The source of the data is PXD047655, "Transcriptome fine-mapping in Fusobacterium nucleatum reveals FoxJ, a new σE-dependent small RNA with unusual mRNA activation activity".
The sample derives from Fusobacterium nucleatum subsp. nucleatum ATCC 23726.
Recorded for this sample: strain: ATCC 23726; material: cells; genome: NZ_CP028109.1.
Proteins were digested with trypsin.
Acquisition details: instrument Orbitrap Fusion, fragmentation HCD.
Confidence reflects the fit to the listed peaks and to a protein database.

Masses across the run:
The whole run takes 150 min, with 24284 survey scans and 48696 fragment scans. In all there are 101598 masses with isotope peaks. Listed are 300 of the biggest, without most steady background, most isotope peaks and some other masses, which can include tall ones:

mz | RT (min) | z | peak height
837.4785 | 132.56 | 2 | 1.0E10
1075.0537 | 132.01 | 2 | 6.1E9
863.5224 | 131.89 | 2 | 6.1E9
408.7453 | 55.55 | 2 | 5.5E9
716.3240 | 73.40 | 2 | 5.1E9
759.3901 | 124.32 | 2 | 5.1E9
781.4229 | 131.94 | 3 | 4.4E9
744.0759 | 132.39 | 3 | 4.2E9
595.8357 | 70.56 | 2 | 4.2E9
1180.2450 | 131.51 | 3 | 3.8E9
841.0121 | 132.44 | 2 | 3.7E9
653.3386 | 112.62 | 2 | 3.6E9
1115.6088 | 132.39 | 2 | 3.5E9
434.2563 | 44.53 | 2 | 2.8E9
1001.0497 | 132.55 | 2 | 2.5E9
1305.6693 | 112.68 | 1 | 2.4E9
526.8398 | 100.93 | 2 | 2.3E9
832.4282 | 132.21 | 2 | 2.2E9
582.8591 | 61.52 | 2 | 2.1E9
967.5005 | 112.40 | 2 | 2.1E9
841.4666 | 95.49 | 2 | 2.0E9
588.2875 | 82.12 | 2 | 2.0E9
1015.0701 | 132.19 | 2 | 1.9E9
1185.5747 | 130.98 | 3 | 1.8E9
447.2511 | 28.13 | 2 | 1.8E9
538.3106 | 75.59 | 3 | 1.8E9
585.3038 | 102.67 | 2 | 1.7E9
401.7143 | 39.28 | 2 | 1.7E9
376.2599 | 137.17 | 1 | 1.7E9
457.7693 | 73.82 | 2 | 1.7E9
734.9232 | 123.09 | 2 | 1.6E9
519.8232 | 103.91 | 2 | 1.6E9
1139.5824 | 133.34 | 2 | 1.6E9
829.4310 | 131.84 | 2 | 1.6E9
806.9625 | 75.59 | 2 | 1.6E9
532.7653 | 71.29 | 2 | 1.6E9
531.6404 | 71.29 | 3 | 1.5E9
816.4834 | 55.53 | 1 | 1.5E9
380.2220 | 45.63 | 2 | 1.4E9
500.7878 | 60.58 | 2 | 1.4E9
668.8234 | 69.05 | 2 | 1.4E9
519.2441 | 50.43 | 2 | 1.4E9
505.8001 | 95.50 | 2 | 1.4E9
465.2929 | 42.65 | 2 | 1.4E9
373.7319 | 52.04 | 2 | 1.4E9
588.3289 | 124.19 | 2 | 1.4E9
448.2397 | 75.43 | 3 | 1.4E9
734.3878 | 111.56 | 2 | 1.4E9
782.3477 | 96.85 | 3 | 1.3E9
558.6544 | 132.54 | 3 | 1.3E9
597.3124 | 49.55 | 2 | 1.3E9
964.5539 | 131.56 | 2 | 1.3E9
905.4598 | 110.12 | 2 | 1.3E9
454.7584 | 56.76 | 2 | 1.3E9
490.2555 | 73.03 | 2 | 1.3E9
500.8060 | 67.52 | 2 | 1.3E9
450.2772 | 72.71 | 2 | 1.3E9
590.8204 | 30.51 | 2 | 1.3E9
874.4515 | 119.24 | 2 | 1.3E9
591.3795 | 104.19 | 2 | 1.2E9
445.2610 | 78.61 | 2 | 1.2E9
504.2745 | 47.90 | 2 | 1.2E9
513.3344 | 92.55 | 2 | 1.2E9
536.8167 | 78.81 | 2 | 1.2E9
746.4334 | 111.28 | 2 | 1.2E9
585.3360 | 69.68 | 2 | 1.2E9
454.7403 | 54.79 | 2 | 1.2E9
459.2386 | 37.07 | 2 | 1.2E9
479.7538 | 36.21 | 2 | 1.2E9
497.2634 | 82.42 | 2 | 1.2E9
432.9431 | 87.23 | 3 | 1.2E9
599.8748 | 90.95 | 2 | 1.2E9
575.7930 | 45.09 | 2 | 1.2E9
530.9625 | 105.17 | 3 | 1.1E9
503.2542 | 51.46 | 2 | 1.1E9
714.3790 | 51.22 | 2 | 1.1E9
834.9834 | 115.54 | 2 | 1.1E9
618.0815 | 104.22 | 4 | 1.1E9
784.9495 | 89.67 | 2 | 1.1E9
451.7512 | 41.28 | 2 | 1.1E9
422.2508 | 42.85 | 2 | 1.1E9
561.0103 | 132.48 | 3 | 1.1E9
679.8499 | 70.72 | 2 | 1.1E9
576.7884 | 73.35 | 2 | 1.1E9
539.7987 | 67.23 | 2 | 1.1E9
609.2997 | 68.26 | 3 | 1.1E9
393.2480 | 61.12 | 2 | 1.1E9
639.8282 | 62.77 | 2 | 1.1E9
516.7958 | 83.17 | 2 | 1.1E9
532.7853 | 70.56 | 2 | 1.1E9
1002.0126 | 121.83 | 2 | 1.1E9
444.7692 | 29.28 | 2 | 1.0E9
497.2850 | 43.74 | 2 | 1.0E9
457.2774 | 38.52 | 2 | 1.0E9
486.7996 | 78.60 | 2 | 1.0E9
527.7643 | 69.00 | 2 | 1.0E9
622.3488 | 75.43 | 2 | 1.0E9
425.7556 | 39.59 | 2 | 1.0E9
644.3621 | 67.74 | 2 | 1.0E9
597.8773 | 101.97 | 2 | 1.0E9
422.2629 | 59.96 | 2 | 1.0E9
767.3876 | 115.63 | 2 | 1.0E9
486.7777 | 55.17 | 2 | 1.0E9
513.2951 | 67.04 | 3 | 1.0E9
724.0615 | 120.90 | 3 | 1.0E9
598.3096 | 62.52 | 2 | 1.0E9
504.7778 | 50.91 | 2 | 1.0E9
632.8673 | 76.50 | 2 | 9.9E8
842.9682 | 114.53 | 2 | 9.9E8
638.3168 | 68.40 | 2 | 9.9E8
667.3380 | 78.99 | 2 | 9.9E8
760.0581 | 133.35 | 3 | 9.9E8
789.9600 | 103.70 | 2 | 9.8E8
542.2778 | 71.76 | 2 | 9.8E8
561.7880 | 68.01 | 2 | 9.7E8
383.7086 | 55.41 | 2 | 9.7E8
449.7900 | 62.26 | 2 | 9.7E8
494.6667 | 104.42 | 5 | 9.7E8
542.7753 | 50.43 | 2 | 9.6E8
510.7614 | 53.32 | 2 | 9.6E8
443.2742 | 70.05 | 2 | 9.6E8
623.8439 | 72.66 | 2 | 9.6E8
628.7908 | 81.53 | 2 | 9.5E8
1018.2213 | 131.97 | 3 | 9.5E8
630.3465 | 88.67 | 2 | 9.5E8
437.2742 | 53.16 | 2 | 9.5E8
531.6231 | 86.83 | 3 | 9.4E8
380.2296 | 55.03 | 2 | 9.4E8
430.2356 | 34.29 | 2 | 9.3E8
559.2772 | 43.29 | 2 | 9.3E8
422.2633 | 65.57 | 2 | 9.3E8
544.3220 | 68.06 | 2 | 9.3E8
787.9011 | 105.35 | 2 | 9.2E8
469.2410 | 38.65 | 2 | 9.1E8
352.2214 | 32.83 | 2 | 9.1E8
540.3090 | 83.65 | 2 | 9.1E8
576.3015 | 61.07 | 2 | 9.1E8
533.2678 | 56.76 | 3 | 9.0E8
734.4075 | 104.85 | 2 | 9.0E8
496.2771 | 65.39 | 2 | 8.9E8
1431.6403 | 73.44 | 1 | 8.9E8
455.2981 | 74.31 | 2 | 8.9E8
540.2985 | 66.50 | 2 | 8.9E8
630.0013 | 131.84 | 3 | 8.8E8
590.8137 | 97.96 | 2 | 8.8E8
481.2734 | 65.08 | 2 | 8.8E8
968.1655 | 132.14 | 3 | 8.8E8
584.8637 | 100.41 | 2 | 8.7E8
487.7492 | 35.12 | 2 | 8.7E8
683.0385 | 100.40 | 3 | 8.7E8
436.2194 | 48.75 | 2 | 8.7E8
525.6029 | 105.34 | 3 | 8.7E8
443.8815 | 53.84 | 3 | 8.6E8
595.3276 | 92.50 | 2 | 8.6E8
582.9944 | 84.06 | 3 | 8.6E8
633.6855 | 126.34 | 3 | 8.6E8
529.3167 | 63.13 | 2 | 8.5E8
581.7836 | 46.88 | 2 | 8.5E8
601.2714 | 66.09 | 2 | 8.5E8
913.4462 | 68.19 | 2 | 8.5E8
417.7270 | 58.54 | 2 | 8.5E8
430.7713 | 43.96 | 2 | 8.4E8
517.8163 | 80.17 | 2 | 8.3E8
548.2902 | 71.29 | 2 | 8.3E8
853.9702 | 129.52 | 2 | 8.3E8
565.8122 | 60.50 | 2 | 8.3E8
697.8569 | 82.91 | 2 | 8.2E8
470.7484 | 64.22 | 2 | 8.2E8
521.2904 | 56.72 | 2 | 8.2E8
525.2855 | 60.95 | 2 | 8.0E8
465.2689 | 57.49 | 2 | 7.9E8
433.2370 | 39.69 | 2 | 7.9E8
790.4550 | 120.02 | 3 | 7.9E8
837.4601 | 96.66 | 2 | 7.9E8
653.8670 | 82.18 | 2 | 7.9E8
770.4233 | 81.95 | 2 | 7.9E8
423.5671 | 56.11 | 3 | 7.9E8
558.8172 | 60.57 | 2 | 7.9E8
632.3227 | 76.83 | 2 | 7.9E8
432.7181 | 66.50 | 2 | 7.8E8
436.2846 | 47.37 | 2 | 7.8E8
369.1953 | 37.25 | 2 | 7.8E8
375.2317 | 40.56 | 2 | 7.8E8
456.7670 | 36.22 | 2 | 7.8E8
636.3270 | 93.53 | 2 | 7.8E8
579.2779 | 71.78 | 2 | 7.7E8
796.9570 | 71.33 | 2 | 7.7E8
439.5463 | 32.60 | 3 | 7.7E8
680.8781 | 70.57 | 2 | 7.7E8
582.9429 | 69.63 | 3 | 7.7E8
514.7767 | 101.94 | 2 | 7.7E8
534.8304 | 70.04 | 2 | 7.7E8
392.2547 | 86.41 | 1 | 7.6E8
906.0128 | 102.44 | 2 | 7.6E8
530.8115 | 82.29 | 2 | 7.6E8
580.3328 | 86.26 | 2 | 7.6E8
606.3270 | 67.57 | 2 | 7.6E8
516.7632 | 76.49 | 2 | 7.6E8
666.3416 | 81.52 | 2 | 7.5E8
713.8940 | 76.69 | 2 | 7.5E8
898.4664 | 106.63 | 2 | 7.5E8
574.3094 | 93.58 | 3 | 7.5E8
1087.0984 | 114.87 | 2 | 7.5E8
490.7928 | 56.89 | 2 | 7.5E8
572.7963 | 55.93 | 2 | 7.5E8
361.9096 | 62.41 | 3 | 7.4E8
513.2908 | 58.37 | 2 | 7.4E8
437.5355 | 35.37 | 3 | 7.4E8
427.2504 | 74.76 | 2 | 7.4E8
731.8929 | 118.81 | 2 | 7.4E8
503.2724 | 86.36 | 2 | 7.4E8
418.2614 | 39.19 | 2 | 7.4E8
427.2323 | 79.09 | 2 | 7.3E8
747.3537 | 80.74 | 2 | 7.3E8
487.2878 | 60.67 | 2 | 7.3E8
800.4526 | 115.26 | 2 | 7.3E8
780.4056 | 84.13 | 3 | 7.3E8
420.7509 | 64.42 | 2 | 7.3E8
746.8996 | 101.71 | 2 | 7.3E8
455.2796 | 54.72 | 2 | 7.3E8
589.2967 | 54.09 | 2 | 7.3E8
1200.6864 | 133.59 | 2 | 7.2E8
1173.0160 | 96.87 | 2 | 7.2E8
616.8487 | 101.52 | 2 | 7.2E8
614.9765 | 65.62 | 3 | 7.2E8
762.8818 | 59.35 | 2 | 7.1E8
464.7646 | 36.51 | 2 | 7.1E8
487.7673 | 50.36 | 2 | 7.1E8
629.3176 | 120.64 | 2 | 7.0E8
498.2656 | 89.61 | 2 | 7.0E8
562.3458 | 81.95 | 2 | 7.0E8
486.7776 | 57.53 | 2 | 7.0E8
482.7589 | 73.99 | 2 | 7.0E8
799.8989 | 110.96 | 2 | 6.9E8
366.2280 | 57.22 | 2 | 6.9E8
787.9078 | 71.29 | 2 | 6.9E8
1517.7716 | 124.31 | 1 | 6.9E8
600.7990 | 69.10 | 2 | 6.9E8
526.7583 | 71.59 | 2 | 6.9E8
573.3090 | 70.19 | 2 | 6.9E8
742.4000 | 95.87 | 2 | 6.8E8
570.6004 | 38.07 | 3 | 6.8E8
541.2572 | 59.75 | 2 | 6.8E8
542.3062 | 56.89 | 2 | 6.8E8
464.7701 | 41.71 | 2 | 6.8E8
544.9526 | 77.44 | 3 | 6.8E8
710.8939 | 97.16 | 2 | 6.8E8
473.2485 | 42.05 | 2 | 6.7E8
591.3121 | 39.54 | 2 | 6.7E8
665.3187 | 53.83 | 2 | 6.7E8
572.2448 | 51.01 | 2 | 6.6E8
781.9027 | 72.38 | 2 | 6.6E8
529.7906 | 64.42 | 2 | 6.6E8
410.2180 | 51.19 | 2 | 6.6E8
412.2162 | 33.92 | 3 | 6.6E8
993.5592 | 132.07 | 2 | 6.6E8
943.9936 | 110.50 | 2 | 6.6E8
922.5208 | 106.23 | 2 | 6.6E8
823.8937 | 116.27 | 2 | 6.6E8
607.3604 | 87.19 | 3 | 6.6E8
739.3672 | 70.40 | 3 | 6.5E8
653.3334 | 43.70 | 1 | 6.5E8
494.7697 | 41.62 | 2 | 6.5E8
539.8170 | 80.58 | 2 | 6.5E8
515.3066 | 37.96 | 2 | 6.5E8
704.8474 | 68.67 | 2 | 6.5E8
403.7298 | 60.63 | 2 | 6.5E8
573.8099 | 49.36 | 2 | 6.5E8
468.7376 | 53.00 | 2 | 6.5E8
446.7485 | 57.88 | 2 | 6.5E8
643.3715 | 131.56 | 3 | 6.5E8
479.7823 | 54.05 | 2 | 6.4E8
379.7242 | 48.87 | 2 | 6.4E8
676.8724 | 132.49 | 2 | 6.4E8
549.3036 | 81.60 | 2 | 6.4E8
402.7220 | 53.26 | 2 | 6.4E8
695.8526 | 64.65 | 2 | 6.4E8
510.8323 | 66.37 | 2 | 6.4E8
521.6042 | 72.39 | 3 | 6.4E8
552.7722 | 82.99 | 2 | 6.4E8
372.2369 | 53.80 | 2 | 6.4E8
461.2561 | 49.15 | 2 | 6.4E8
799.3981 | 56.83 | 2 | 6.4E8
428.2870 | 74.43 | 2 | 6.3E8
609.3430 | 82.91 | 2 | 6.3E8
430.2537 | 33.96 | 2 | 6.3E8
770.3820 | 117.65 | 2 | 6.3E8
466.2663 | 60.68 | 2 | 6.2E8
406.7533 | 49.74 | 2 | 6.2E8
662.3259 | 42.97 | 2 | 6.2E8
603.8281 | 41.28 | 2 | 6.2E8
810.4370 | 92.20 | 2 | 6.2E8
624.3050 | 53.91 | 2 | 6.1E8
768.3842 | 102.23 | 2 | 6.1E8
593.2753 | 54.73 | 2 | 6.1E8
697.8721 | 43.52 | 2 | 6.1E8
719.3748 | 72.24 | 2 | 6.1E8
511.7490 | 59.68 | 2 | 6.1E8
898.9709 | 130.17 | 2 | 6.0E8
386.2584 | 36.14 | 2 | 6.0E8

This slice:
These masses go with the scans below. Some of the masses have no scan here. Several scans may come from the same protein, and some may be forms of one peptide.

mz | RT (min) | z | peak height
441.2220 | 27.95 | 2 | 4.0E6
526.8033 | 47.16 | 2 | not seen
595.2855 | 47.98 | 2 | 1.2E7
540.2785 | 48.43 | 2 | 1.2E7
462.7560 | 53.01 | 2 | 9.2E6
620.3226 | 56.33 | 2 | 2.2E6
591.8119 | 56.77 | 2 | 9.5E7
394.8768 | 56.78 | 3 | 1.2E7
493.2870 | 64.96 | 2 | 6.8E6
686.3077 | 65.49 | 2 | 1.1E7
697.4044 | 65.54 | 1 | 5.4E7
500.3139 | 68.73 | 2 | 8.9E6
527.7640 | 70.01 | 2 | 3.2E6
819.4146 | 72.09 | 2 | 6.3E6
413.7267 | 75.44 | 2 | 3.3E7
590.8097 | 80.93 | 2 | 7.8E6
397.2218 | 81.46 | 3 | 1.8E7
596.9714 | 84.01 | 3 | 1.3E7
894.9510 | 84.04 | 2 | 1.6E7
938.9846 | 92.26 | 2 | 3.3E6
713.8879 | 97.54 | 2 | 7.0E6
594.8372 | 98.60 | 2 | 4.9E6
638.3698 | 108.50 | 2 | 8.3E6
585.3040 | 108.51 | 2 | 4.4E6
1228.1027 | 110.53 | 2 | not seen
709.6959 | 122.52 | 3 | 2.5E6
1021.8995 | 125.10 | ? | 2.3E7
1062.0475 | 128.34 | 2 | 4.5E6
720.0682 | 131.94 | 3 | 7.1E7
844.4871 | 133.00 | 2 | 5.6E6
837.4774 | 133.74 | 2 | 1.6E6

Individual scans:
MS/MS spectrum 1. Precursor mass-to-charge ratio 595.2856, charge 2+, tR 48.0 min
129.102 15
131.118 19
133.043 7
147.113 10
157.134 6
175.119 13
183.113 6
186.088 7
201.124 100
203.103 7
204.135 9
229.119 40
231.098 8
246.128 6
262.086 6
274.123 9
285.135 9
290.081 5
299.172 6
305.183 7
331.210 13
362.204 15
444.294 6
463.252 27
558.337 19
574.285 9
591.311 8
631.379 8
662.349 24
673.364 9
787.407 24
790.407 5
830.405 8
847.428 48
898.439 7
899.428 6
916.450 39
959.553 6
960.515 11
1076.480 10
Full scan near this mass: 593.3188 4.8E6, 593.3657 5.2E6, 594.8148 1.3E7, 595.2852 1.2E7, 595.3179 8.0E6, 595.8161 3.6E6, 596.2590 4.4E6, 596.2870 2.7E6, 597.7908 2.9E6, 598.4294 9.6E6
Possible peptides:
#1 LC(+57.02)ENDNLGVR	99%
Fragment assignments:
- 916.450: y8
- 787.407: y7
- 558.337: y5
- 331.210: y3
- 175.119: y1
- 1076.480: y9
- 673.364: y6
- 274.123: b2
- 133.043: imm. C(cam)
- 898.439: y8-18
- 899.428: y8-17
- 444.294: y4
- 246.128: a2
Likely also present: DIIGQAQTGTGK/2 at m/z 594.81, with y1 147.113, y2 204.135, b2 229.119, y3 305.183, y4 362.204, y5 463.252, y6 591.311, y7 662.349, y8 790.407, y9 847.428, y10 960.515

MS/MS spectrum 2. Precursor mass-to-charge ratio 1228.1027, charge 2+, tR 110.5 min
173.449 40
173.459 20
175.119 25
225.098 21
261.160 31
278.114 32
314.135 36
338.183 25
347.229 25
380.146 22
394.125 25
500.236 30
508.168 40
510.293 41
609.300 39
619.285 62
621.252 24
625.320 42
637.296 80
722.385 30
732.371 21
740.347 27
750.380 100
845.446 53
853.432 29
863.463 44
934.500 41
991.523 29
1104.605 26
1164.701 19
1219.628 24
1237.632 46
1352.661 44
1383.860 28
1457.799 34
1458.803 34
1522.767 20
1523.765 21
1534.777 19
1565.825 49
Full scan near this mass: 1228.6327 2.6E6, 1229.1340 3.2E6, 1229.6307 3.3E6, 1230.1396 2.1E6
Possible peptides: unidentified

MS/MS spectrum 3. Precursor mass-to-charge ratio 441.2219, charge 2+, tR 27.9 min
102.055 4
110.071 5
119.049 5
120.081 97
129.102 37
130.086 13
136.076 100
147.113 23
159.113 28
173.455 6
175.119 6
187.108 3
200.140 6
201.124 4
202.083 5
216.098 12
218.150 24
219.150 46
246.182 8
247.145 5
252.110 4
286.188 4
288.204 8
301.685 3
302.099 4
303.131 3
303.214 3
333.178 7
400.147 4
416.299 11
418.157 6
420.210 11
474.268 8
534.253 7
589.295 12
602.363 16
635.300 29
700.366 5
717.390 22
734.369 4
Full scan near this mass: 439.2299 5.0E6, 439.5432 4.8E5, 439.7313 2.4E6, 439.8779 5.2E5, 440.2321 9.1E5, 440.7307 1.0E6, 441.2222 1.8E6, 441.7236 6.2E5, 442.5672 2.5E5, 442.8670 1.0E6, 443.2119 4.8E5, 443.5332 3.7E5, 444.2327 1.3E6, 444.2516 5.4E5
Possible peptides:
#1 FVTNSDAK	99%
Fragment assignments:
- 120.081: imm. F
- 219.150: a2
- 129.102: y1-18
- 635.300: y6
- 218.150: y2
- 147.113: y1
- 130.086: y1-17
- 216.098: internal TN
- 420.210: y4
- 333.178: y3
- 534.253: y5
- 200.140: y2-18
- 418.157: internal TNSD
- 202.083: internal NS
- 247.145: b2
- 201.124: y2-17
- 734.369: y7
- 303.131: internal TNS

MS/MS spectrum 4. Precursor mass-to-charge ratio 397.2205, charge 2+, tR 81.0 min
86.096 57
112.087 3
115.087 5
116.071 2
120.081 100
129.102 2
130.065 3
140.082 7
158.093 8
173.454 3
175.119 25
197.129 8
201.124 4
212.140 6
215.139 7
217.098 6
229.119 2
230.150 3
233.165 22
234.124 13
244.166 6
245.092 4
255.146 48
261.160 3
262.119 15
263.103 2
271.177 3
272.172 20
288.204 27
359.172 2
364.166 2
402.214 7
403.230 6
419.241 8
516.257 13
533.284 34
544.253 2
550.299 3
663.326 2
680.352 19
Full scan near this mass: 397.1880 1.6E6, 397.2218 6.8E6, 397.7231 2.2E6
Possible peptides: unknown

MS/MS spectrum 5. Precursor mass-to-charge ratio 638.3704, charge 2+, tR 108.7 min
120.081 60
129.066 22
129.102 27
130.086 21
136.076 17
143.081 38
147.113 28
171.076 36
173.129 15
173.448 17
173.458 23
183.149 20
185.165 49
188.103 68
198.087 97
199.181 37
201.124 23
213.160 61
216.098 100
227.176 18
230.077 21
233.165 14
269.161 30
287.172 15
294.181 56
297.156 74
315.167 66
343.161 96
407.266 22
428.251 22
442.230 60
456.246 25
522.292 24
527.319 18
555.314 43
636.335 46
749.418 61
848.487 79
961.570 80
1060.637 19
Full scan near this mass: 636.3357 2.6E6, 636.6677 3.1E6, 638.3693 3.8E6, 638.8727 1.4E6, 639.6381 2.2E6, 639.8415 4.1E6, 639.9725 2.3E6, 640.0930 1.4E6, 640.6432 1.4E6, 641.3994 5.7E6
Possible peptides:
#1 NTVIVLNDIFK	99%
Fragment assignments:
- 216.098: b2
- 198.087: b2-18
- 343.161: internal LND
- 961.570: y8
- 848.487: y7
- 297.156: b3-18
- 188.103: a2
- 315.167: b3
- 213.160: internal VI
- 749.418: y6
- 120.081: imm. F
- 442.230: internal VLND
- 294.181: y2
- 185.165: internal VI-28
- 636.335: y5
- 147.113: y1
- 129.102: y1-18
- 456.246: internal LNDI
- 522.292: y4
- 201.124: internal TV
- 428.251: b4
- 407.266: y3
- 130.086: y1-17
- 230.077: internal ND
- 1060.637: y9
- 527.319: b5
- 173.129: internal TV-28
- 287.172: a3

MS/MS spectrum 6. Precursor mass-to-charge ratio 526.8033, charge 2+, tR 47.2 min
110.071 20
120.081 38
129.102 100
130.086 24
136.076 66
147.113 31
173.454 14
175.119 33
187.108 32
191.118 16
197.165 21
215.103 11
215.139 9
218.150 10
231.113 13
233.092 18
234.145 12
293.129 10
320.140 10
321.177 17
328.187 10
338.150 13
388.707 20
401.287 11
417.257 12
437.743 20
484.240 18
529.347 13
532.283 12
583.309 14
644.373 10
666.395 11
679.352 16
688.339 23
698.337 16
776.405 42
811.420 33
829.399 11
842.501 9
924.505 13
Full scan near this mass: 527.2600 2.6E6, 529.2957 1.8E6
Possible peptides:
#1 KIIDVYSSK	99%
Fragment assignments:
- 129.102: y1-18
- 136.076: imm. Y
- 811.420: y7
- 147.113: y1
- 130.086: y1-17
- 484.240: y4
- 321.177: y3
- 698.337: y6
- 583.309: y5
- 924.505: y8
- 234.145: y2
- 328.187: internal IDV

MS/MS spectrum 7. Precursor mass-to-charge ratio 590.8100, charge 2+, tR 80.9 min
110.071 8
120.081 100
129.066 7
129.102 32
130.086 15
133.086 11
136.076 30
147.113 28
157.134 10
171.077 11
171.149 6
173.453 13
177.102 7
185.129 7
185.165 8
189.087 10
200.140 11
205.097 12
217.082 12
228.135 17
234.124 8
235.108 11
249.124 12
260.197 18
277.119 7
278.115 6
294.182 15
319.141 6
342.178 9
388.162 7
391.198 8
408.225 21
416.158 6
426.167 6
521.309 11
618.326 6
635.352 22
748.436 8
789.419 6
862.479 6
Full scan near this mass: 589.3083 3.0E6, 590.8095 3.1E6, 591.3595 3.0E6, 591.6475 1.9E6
Possible peptides:
#1 FGNNINLNFK	99%
Fragment assignments:
- 120.081: imm. F
- 129.102: y1-18
- 147.113: y1
- 635.352: y5
- 408.225: y3
- 228.135: internal NI
- 130.086: y1-17
- 294.182: y2
- 205.097: b2
- 521.309: y4
- 200.140: internal NI-28
- 342.178: internal NNI
- 748.436: y6
- 391.198: y3-17
- 177.102: a2
- 618.326: y5-17
- 416.158: b4-17
- 319.141: b3
- 862.479: y7

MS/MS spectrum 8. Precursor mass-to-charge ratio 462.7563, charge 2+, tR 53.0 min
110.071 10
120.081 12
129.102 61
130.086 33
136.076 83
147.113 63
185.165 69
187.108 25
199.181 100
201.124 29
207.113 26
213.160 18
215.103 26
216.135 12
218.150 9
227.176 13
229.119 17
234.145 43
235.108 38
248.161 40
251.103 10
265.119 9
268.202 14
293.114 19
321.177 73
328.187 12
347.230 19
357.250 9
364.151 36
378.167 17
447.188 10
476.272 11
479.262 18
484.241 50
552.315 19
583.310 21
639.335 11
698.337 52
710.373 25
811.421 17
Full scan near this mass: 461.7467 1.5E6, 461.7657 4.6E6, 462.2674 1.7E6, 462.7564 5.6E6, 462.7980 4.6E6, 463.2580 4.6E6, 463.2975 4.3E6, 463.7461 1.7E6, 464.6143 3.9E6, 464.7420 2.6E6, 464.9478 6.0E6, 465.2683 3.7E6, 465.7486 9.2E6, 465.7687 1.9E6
Against scan 6, the neutral mass is about 128.09 Da lighter. Shared peaks include scan 6's y1, y2, y3, y4, y5, y6 and y7.
Possible peptides:
#1 IIDVYSSK	99%
Fragment assignments:
- 199.181: a2
- 136.076: imm. Y
- 321.177: y3
- 147.113: y1
- 129.102: y1-18
- 698.337: y6
- 484.241: y4
- 234.145: y2
- 130.086: y1-17
- 201.124: internal ID-28
- 215.103: internal DV
- 187.108: internal DV-28
- 583.310: y5
- 811.421: y7
- 229.119: internal ID
- 378.167: internal DVY
- 227.176: b2
- 328.187: internal IDV
- 216.135: y2-18
- 251.103: internal YS
Likely also present: VLAYEVTK/2 at m/z 461.77, with b2 213.160, y2 248.161, y3 347.230, y4 476.272, y5 639.335, y6 710.373

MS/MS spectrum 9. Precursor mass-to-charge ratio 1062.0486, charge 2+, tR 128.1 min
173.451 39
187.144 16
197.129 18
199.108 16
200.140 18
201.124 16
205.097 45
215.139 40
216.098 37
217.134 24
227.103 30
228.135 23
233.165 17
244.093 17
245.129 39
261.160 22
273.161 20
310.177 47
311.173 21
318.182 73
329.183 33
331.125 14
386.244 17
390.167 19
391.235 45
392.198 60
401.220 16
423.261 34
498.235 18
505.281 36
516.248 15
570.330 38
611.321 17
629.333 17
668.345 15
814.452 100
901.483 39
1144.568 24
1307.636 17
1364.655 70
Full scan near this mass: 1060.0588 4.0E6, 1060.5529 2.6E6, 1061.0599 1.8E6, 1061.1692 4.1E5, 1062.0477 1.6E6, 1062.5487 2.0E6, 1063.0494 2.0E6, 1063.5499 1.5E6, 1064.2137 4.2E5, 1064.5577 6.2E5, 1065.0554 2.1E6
Possible peptides:
#1 FGILTNIGYNESPFFLYK	99%
Fragment assignments:
- 814.452: y6
- 318.182: b3
- 1364.655: y11
- 392.198: internal PFF
- 310.177: y2
- 205.097: b2
- 215.139: internal LT
- 245.129: internal PF
- 901.483: y7
- 570.330: y4
- 216.098: internal TN
- 505.281: internal PFFL
- 423.261: y3
- 329.183: internal LTN
- 217.134: internal PF-28
- 1144.568: y9
- 228.135: internal NI
- 261.160: internal FL
- 311.173: internal LTN-18
- 197.129: internal LT-18
- 200.140: internal NI-28
- 233.165: internal FL-28
- 1307.636: y10
- 244.093: internal NE
- 629.333: b6-17
- 187.144: internal LT-28
- 668.345: internal PFFLY
- 331.125: internal NES

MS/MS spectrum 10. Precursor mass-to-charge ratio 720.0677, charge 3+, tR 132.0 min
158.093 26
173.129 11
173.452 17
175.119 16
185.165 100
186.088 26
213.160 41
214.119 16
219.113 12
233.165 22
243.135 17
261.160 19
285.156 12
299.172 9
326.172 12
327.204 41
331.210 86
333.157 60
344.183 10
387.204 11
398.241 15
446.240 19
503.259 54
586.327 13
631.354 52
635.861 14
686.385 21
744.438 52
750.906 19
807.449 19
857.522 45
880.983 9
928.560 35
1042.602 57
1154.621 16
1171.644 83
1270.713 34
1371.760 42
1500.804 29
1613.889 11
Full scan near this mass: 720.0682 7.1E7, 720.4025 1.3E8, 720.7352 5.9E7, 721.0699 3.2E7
Possible peptides:
#1 LVNAFLETVENALLKGDGVR	99%
Fragment assignments:
- 185.165: a2
- 331.210: y3
- 1171.644: y11
- 333.157: internal NAF
- 1042.602: y10
- 503.259: y5
- 631.354: y6
- 744.438: y7
- 857.522: y8
- 1371.760: y13
- 327.204: b3
- 213.160: b2
- 928.560: y9
- 1270.713: y12
- 1500.804: y14
- 158.093: y1-17
- 186.088: internal NA
- 233.165: internal FL-28
- 686.385: y13^2
- 807.449: y15^2
- 261.160: internal FL
- 750.906: y14^2
- 446.240: y4
- 243.135: internal LE
- 175.119: y1
- 1154.621: y11-17
- 214.119: internal VN
- 398.241: b4
- 635.861: y12^2
- 586.327: y11^2
- 285.156: internal VNA
- 326.172: internal LET-18
- 219.113: internal AF
- 1613.889: y15
- 344.183: internal LET
- 299.172: internal NAL
- 880.983: y16^2

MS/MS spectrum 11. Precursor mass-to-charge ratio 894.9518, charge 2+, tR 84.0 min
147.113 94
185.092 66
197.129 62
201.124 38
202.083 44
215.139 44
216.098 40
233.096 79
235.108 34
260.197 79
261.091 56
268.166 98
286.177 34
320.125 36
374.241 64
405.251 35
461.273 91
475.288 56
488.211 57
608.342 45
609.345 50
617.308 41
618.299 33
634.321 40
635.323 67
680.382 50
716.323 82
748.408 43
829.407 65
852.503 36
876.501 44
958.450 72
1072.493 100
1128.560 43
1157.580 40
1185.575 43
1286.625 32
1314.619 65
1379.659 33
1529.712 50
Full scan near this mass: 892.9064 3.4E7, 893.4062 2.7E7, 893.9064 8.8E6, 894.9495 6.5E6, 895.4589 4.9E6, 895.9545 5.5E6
Possible peptides:
#1 SREDVEIENLESQIK	85%
#2 SREDVEIENIESQIK	15%
I/L variants: identical fragment masses.
Fragment assignments for the leading candidate:
- 1072.493: b9
- 147.113: y1
- 716.323: b6
- 260.197: y2
- 958.450: b8
- 829.407: b7
- 1314.619: b11
- 488.211: b4
- 475.288: y4
- 1529.712: b13
- 1185.575: b10
- 1157.580: a10
- 1286.625: a11

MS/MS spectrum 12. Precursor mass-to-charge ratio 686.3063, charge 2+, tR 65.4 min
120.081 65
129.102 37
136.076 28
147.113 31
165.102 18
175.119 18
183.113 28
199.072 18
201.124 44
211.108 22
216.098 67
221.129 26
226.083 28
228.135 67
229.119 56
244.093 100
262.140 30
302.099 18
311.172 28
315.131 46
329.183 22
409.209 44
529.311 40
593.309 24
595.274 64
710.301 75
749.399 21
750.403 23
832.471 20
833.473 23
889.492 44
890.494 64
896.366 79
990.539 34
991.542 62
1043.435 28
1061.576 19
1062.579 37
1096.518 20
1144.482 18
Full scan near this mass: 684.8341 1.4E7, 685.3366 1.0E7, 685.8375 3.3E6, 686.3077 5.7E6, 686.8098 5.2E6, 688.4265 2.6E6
Possible peptides: no reliable match

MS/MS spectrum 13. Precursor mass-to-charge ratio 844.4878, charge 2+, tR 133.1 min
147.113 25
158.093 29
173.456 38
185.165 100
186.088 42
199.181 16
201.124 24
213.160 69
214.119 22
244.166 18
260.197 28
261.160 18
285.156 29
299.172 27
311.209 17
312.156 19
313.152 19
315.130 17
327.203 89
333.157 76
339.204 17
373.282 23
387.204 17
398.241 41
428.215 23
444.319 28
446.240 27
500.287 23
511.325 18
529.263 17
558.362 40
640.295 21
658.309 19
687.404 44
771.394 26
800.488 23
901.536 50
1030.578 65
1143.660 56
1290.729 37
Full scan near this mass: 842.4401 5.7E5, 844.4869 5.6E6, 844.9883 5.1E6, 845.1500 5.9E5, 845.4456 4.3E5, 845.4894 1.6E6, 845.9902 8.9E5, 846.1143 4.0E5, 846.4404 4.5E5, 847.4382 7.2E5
Possible peptides:
#1 LVNAFLETVE(+14.02)NALLK	30%
#2 something else	70%
Fragment assignments:
- 185.165: a2
- 327.203: b3
- 333.157: internal NAF
- 213.160: b2
- 1030.578: y9
- 1143.660: y10
- 901.536: y8
- 186.088: internal NA
- 398.241: b4
- 558.362: y5
- 1290.729: y11
- 285.156: internal VNA
- 158.093: internal NA-28
- 444.319: y4
- 260.197: y2
- 299.172: internal NAL
- 446.240: internal NAFL
- 147.113: y1
- 201.124: internal TV
- 428.215: internal VE(+14.02)NA
- 800.488: y7
- 373.282: y3
- 214.119: internal VN
- 261.160: internal FL

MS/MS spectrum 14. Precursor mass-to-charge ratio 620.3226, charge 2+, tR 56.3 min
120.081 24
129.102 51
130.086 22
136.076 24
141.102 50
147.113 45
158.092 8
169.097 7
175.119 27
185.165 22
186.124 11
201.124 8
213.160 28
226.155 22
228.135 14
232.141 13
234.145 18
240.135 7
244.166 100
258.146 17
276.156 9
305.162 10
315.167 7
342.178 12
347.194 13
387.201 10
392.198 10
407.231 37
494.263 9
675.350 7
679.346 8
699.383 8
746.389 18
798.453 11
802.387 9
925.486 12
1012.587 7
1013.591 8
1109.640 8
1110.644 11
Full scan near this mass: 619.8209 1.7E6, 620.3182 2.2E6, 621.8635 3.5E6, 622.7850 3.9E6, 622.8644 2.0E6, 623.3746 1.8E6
Possible peptides:
#1 K(+57.02)EFVNAFAEK	55%
#2 (+57.02)-KEFVNAFAEK	35%
Too few site-determining ions to place the modification firmly.
Fragment assignments for the leading candidate:
- 129.102: y1-18
- 147.113: y1
- 120.081: imm. F
- 130.086: y1-17
- 746.389: b6
- 258.146: y2-18
- 347.194: y3
- 925.486: y8
- 494.263: y4
- 276.156: y2
- 679.346: y6
- 675.350: b5
- 315.167: b2

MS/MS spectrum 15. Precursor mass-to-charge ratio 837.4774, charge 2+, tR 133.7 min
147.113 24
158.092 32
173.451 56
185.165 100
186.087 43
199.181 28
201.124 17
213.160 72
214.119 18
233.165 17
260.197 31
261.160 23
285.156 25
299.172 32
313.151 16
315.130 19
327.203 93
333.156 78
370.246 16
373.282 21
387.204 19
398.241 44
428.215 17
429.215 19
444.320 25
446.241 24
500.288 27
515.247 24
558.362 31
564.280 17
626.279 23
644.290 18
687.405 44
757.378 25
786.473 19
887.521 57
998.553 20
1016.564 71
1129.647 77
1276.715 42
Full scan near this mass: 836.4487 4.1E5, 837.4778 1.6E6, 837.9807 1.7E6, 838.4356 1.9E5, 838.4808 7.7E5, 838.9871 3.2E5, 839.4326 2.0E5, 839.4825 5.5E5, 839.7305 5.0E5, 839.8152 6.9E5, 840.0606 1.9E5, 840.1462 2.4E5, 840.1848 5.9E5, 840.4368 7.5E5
Compared with scan 10, the neutral mass is about 484.24 Da lighter. Shared peaks include that scan's b2, b3 and b4. Shifted by that mass: that scan's y6 to 147.113 (y1 here), y7 to 260.197 (y2 here), y8 to 373.282 (y3 here), y9 to 444.320 (y4 here), y10 to 558.362 (y5 here).
Possible peptides:
#1 LVNAFLETVENALLK	99%
Fragment assignments:
- 185.165: a2
- 327.203: b3
- 333.156: internal NAF
- 1129.647: y10
- 213.160: b2
- 1016.564: y9
- 887.521: y8
- 398.241: b4
- 687.405: y6
- 186.087: internal NA
- 1276.715: y11
- 299.172: internal NAL
- 158.092: internal NA-28
- 260.197: y2
- 558.362: y5
- 285.156: internal VNA
- 444.320: y4
- 147.113: y1
- 446.241: internal NAFL
- 261.160: internal FL
- 373.282: y3
- 998.553: y9-18
- 786.473: y7
- 315.130: internal ENA
- 214.119: internal VN
- 428.215: internal ENAL
- 201.124: internal TV
- 233.165: internal FL-28
- 370.246: a4

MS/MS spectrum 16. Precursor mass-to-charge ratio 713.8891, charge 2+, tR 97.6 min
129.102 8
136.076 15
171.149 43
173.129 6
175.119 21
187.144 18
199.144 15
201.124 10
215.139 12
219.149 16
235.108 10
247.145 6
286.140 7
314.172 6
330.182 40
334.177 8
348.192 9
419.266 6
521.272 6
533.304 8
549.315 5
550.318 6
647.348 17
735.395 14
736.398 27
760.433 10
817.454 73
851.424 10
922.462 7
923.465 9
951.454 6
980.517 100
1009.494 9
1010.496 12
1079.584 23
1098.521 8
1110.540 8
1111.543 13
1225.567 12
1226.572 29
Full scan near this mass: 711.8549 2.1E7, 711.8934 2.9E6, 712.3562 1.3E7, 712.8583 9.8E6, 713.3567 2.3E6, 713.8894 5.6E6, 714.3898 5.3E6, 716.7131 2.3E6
Possible peptides:
#1 LSFVYGLNSASLR	99%
Fragment assignments:
- 980.517: y9
- 817.454: y8
- 330.182: b3-18
- 1079.584: y10
- 175.119: y1
- 647.348: y6
- 219.149: internal FV-28
- 136.076: imm. Y
- 760.433: y7
- 201.124: b2
- 235.108: internal SF
- 348.192: b3
- 334.177: internal SFV
- 533.304: y5
- 173.129: a2
- 247.145: internal FV

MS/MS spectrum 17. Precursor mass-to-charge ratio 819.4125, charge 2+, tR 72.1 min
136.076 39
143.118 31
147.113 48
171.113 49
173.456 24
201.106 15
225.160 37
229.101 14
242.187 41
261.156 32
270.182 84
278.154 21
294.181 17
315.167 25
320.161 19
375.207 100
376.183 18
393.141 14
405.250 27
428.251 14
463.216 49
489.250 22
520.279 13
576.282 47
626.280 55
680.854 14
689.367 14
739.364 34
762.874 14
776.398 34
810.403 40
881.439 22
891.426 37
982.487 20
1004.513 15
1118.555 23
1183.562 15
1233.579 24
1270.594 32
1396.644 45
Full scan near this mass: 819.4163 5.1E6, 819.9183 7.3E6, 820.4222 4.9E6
Possible peptides:
#1 LKYDNLDSISNPMK	99%
Fragment assignments:
- 375.207: y3
- 147.113: y1
- 576.282: y5
- 1396.644: y12
- 242.187: b2
- 810.403: prec-18^2
- 136.076: imm. Y
- 225.160: b2-17
- 891.426: y8
- 776.398: y7
- 405.250: b3
- 315.167: internal ISN
- 1233.579: y11
- 1118.555: y10
- 489.250: y4
- 278.154: y2
- 1004.513: y9
- 201.106: internal PM-28
- 393.141: internal YDN
- 689.367: y6
- 762.874: y13^2
- 229.101: internal PM
- 520.279: b4

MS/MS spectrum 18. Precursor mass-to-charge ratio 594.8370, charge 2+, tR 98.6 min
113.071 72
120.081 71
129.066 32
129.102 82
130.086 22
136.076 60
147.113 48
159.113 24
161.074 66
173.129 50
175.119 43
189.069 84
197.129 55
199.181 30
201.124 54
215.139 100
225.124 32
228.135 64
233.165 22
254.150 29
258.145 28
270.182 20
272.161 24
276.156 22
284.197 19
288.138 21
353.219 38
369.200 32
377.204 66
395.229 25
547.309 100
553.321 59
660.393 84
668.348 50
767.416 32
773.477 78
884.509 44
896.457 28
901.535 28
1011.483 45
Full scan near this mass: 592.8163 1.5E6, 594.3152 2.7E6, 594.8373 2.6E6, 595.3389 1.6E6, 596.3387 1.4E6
Possible peptides:
#1 GMVQLLGLTEK	99%
Fragment assignments:
- 547.309: y5
- 660.393: y6
- 189.069: b2
- 129.102: y1-18
- 773.477: y7
- 161.074: a2
- 377.204: y3
- 147.113: y1
- 884.509: y8-17
- 254.150: internal GLT-18
- 901.535: y8
- 258.145: y2-18
- 272.161: internal GLT
- 276.156: y2
- 130.086: y1-17
- 288.138: b3
- 284.197: internal LLG

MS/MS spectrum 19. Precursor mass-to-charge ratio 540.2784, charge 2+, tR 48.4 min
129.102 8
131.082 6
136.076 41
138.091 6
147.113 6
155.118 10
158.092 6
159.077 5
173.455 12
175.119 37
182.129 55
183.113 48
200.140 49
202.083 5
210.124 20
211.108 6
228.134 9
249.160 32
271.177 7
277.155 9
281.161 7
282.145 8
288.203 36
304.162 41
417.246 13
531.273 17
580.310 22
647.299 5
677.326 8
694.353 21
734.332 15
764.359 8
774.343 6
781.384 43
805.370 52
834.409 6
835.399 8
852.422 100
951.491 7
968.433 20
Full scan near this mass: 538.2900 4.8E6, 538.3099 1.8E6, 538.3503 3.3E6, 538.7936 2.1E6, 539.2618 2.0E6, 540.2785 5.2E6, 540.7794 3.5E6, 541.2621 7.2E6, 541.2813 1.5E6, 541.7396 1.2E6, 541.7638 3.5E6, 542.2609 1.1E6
Possible peptides:
#1 QVASNYELR	99%
Fragment assignments:
- 852.422: y7
- 200.140: a2
- 781.384: y6
- 136.076: imm. Y
- 175.119: y1
- 288.203: y2
- 580.310: y4
- 694.353: y5
- 210.124: b2-18
- 531.273: prec-18^2
- 417.246: y3
- 228.134: b2
- 764.359: y6-17
- 835.399: y7-17
- 282.145: b3-17
- 677.326: y5-17
- 951.491: y8
- 271.177: a3
- 281.161: b3-18
- 211.108: b2-17
- 131.082: internal AS-28
- 834.409: y7-18
- 774.343: b7-18
- 158.092: y1-17
- 159.077: internal AS
- 202.083: internal SN
Likely also present: IYASDIDER/2 at m/z 541.26, with b2 277.155, y2 304.162, y5 647.299, y6 734.332, y7 805.370, y8 968.433

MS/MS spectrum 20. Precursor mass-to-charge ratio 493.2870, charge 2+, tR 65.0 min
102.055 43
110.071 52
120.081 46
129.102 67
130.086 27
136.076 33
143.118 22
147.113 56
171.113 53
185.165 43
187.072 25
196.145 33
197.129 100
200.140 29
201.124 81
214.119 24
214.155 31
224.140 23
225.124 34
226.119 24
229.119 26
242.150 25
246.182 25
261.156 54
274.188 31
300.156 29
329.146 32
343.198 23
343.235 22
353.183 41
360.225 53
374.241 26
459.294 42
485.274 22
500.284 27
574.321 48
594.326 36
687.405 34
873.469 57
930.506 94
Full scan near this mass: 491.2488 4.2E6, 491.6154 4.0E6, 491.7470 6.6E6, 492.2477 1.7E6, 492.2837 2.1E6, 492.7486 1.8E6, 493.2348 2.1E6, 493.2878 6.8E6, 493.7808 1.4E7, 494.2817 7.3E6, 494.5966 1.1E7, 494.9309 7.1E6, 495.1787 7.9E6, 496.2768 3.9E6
Possible peptides:
#1 QLELQINK	99%
Fragment assignments:
- 129.102: y1-18
- 147.113: y1
- 261.156: y2
- 102.055: imm. E
- 353.183: b3-18
- 594.326: b5-18
- 225.124: b2-17
- 214.155: a2
- 130.086: y1-17
- 374.241: y3
- 242.150: b2
- 224.140: b2-18
- 343.198: a3
- 485.274: y4-17
Likely also present: LGELDVNVK/2 at m/z 493.78, with b2 171.113, y2 246.182, b3 300.156, y3 360.225, y4 459.294, y5 574.321, y6 687.405, y8 873.469

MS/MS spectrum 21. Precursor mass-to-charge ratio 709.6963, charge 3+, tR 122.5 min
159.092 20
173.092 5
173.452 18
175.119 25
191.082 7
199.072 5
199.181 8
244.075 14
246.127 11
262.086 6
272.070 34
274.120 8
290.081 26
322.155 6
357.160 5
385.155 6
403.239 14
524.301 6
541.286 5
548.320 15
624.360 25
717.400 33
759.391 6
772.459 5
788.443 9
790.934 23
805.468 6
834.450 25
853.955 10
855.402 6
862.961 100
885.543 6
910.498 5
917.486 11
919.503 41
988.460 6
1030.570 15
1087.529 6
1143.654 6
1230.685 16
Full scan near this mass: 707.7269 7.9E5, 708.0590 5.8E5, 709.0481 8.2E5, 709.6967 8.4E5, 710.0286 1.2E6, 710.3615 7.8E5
Possible peptides:
#1 EC(+57.02)IGSFWSILETRPYIR	99%
Fragment assignments:
- 862.961: y14^2
- 919.503: y15^2
- 272.070: b2-18
- 717.400: y11^2
- 290.081: b2
- 834.450: y13^2
- 175.119: y1
- 624.360: y10^2
- 790.934: y12^2
- 159.092: imm. W
- 1230.685: y10-17
- 548.320: y4
- 1030.570: y8-17
- 403.239: y6^2
- 917.486: y7-17
- 853.955: y14-18^2
- 788.443: y6-17
- 274.120: internal WS
- 385.155: b3-18
- 524.301: y8^2
- 262.086: a2
- 805.468: y6
- 1143.654: y9-17
- 910.498: y15-18^2

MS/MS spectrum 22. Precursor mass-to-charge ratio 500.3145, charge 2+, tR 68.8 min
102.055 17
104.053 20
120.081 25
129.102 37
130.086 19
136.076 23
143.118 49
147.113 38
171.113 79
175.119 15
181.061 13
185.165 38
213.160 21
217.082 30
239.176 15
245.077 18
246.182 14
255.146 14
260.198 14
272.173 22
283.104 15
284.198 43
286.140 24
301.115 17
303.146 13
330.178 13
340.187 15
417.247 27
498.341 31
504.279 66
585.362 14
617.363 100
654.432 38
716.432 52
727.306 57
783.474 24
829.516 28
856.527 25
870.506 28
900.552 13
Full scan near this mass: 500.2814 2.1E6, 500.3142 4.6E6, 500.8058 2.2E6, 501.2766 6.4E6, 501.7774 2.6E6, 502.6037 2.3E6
Possible peptides:
#1 VALVLSGGGVK	99%
Fragment assignments:
- 617.363: y7
- 171.113: b2
- 504.279: y6
- 716.432: y8
- 143.118: a2
- 284.198: b3
- 185.165: internal LV-28
- 147.113: y1
- 129.102: y1-18
- 829.516: y9
- 417.247: y5
- 213.160: internal LV
- 130.086: y1-17
- 246.182: y2
- 900.552: y10

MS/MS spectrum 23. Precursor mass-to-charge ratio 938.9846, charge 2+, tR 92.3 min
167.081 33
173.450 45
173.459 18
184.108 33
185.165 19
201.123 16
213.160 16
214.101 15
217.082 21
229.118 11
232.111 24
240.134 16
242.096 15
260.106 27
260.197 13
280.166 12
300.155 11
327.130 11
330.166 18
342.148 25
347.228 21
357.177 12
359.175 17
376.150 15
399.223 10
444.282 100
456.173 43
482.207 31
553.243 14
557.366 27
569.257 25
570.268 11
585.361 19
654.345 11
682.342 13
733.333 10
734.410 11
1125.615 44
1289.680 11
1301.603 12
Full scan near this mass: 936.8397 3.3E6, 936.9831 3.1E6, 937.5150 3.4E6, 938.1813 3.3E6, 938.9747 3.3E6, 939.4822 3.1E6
Possible peptides: unassigned
Some peaks fit a peptide that may have been co-isolated: QMVGTAYPDNEILPSLK/2 at m/z 938.48, with b2 260.106, y2 260.197, y3 347.228, b3 359.175, y4 444.282, y5 557.366, y10 1125.615

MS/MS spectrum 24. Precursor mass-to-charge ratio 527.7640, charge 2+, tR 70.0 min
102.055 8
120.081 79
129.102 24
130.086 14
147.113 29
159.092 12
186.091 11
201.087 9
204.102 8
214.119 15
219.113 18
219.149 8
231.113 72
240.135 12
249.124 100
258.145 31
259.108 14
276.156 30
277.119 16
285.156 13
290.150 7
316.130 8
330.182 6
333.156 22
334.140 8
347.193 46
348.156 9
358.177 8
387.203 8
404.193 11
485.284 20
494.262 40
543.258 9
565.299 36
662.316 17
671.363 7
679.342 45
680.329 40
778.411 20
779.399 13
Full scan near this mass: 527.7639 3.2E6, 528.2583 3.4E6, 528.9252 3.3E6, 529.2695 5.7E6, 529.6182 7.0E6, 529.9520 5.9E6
Possible peptides:
#1 EFVNAFAEK	99%
Fragment assignments:
- 249.124: a2
- 120.081: imm. F
- 347.193: y3
- 679.342: y6
- 494.262: y4
- 565.299: y5
- 258.145: y2-18
- 276.156: y2
- 147.113: y1
- 129.102: y1-18
- 333.156: internal NAF
- 778.411: y7
- 219.113: internal AF
- 662.316: y6-17
- 277.119: b2
- 214.119: internal VN
- 259.108: b2-18
- 130.086: y1-17
- 285.156: internal VNA
- 404.193: internal NAFA
- 201.087: internal AE
- 543.258: b5-18
- 348.156: internal FAE
- 102.055: a1
- 358.177: b3-18
- 290.150: internal AFA

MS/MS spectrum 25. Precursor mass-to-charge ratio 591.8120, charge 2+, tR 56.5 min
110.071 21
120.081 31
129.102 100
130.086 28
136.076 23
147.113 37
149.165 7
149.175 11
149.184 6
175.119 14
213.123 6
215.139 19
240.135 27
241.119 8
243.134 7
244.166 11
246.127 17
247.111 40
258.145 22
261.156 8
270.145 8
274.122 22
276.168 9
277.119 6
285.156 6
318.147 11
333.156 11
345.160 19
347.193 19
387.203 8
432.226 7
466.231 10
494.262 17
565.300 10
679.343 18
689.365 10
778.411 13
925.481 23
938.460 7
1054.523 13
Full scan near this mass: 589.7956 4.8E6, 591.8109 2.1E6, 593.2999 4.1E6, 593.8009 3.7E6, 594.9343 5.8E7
Compared with scan 24, this peptide measures about 128.10 Da heavier. Recurring here: scan 24's y1, y3, y4, y5, y6 and y7.
Possible peptides:
#1 KEFVNAFAEK	99%
Fragment assignments:
- 129.102: y1-18
- 147.113: y1
- 120.081: imm. F
- 130.086: y1-17
- 240.135: b2-18
- 925.481: y8
- 258.145: b2
- 347.193: y3
- 679.343: y6
- 494.262: y4
- 1054.523: y9
- 778.411: y7
- 333.156: internal NAF
- 565.300: y5
- 689.365: b6
- 387.203: b3-18
- 241.119: b2-17
- 432.226: internal FVNA
- 285.156: internal VNA
- 277.119: internal EF

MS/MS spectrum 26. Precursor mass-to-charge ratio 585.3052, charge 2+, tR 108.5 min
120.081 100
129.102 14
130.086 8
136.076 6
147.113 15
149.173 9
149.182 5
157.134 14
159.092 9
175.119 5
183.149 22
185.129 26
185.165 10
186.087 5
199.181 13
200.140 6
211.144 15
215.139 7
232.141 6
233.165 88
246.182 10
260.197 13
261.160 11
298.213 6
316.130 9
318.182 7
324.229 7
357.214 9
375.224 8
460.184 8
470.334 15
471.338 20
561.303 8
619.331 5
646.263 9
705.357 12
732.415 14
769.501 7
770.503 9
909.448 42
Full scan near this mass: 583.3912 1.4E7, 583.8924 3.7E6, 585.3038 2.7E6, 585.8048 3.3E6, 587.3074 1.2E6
Possible peptides:
#1 FIGFGSWEVK	99%
Fragment assignments:
- 120.081: imm. F
- 233.165: a2
- 909.448: y8
- 147.113: y1
- 129.102: y1-18
- 705.357: y6
- 261.160: b2
- 246.182: y2
- 316.130: internal WE
- 357.214: y3-18
- 159.092: imm. W
- 375.224: y3
- 561.303: y4
- 460.184: internal GSWE
- 130.086: y1-17
- 318.182: b3

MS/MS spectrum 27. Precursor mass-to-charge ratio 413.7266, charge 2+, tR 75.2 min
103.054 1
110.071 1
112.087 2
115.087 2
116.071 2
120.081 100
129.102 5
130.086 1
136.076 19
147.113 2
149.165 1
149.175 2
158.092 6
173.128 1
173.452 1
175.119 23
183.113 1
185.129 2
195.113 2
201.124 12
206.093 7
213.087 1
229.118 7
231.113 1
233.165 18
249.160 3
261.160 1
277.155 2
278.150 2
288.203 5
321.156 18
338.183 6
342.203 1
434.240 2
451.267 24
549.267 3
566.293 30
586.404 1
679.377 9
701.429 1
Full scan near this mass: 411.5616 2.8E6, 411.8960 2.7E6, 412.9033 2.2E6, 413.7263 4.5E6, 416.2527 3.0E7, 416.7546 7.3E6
Possible peptides: not identified

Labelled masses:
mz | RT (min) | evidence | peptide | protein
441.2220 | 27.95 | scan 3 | FVTNSDAK | Phospholipase, patatin family (D5RFI3)
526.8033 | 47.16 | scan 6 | KIIDVYSSK | Phospholipase, patatin family (D5RFI3)
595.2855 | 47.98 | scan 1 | LC(+57.02)ENDNLGVR | Tetratricopeptide repeat protein (D5RAZ4)
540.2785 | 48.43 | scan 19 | QVASNYELR | Uncharacterized protein (D5RBH6)
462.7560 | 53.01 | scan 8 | IIDVYSSK | Phospholipase, patatin family (D5RFI3)
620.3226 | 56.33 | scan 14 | K(+57.02)EFVNAFAEK (site uncertain) | hupA
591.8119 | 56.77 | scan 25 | KEFVNAFAEK | hupA
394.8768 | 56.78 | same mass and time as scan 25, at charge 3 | KEFVNAFAEK | hupA
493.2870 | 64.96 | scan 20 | QLELQINK | Uncharacterized protein (D5RBH6)
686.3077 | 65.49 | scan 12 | unknown | -
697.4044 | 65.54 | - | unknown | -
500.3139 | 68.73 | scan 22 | VALVLSGGGVK | Phospholipase, patatin family (D5RFI3)
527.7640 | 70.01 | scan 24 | EFVNAFAEK | hupA
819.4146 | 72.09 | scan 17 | LKYDNLDSISNPMK | Phospholipase, patatin family (D5RFI3)
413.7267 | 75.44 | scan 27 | unknown | -
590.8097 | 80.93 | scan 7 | FGNNINLNFK | Phospholipase, patatin family (D5RFI3)
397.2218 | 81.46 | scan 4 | unknown | -
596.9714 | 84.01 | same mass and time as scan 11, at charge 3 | SREDVEIENLESQIK | Phospholipase, patatin family (D5RFI3)
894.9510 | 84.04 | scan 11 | SREDVEIENLESQIK | Phospholipase, patatin family (D5RFI3)
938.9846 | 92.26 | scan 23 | unknown | -
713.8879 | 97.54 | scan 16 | LSFVYGLNSASLR | Phospholipase, patatin family (D5RFI3)
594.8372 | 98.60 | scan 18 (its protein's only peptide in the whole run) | GMVQLLGLTEK | vapI (rests on one peptide)
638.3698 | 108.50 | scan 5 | NTVIVLNDIFK | Phospholipase, patatin family (D5RFI3)
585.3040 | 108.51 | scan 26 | FIGFGSWEVK | hupA
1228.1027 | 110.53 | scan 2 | unknown | -
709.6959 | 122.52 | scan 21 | EC(+57.02)IGSFWSILETRPYIR | Tetratricopeptide repeat protein (D5RAZ4)
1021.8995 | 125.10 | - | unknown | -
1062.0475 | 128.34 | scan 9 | FGILTNIGYNESPFFLYK | Phospholipase, patatin family (D5RFI3)
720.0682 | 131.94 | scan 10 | LVNAFLETVENALLKGDGVR | hupA
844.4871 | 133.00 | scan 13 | LVNAFLETVE(+14.02)NALLK (only a guess) | hupA, if the peptide is right
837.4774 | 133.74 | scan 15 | LVNAFLETVENALLK | hupA

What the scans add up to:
- Scans 1 and 21: 2 peptides of Tetratricopeptide repeat protein (HMPREF0397_0379, D5RAZ4). These scans cover residues 129-145 and 173-182 of its 303 residues.
- Scans 3, 5, 6, 7, 8, 9, 11, 16, 17 and 22: 10 peptides of Phospholipase, patatin family (HMPREF0397_1968, D5RFI3). These scans cover residues 26-40, 63-73, 355-362, 377-387, 402-410, 462-471, 492-509, 574-587 and 625-637 of its 760 residues.
- Scans 10, 14, 15, 24, 25 and 26: 5 peptides of DNA-binding protein HU 1 (hupA, D5RAC4). These scans cover residues 4-13 and 24-53 of its 102 residues. Scan 13 may belong here too.
- Scans 19 and 20: 2 peptides of Uncharacterized protein (HMPREF0397_0561, D5RBH6). These scans cover residues 51-59 and 65-72 of its 132 residues.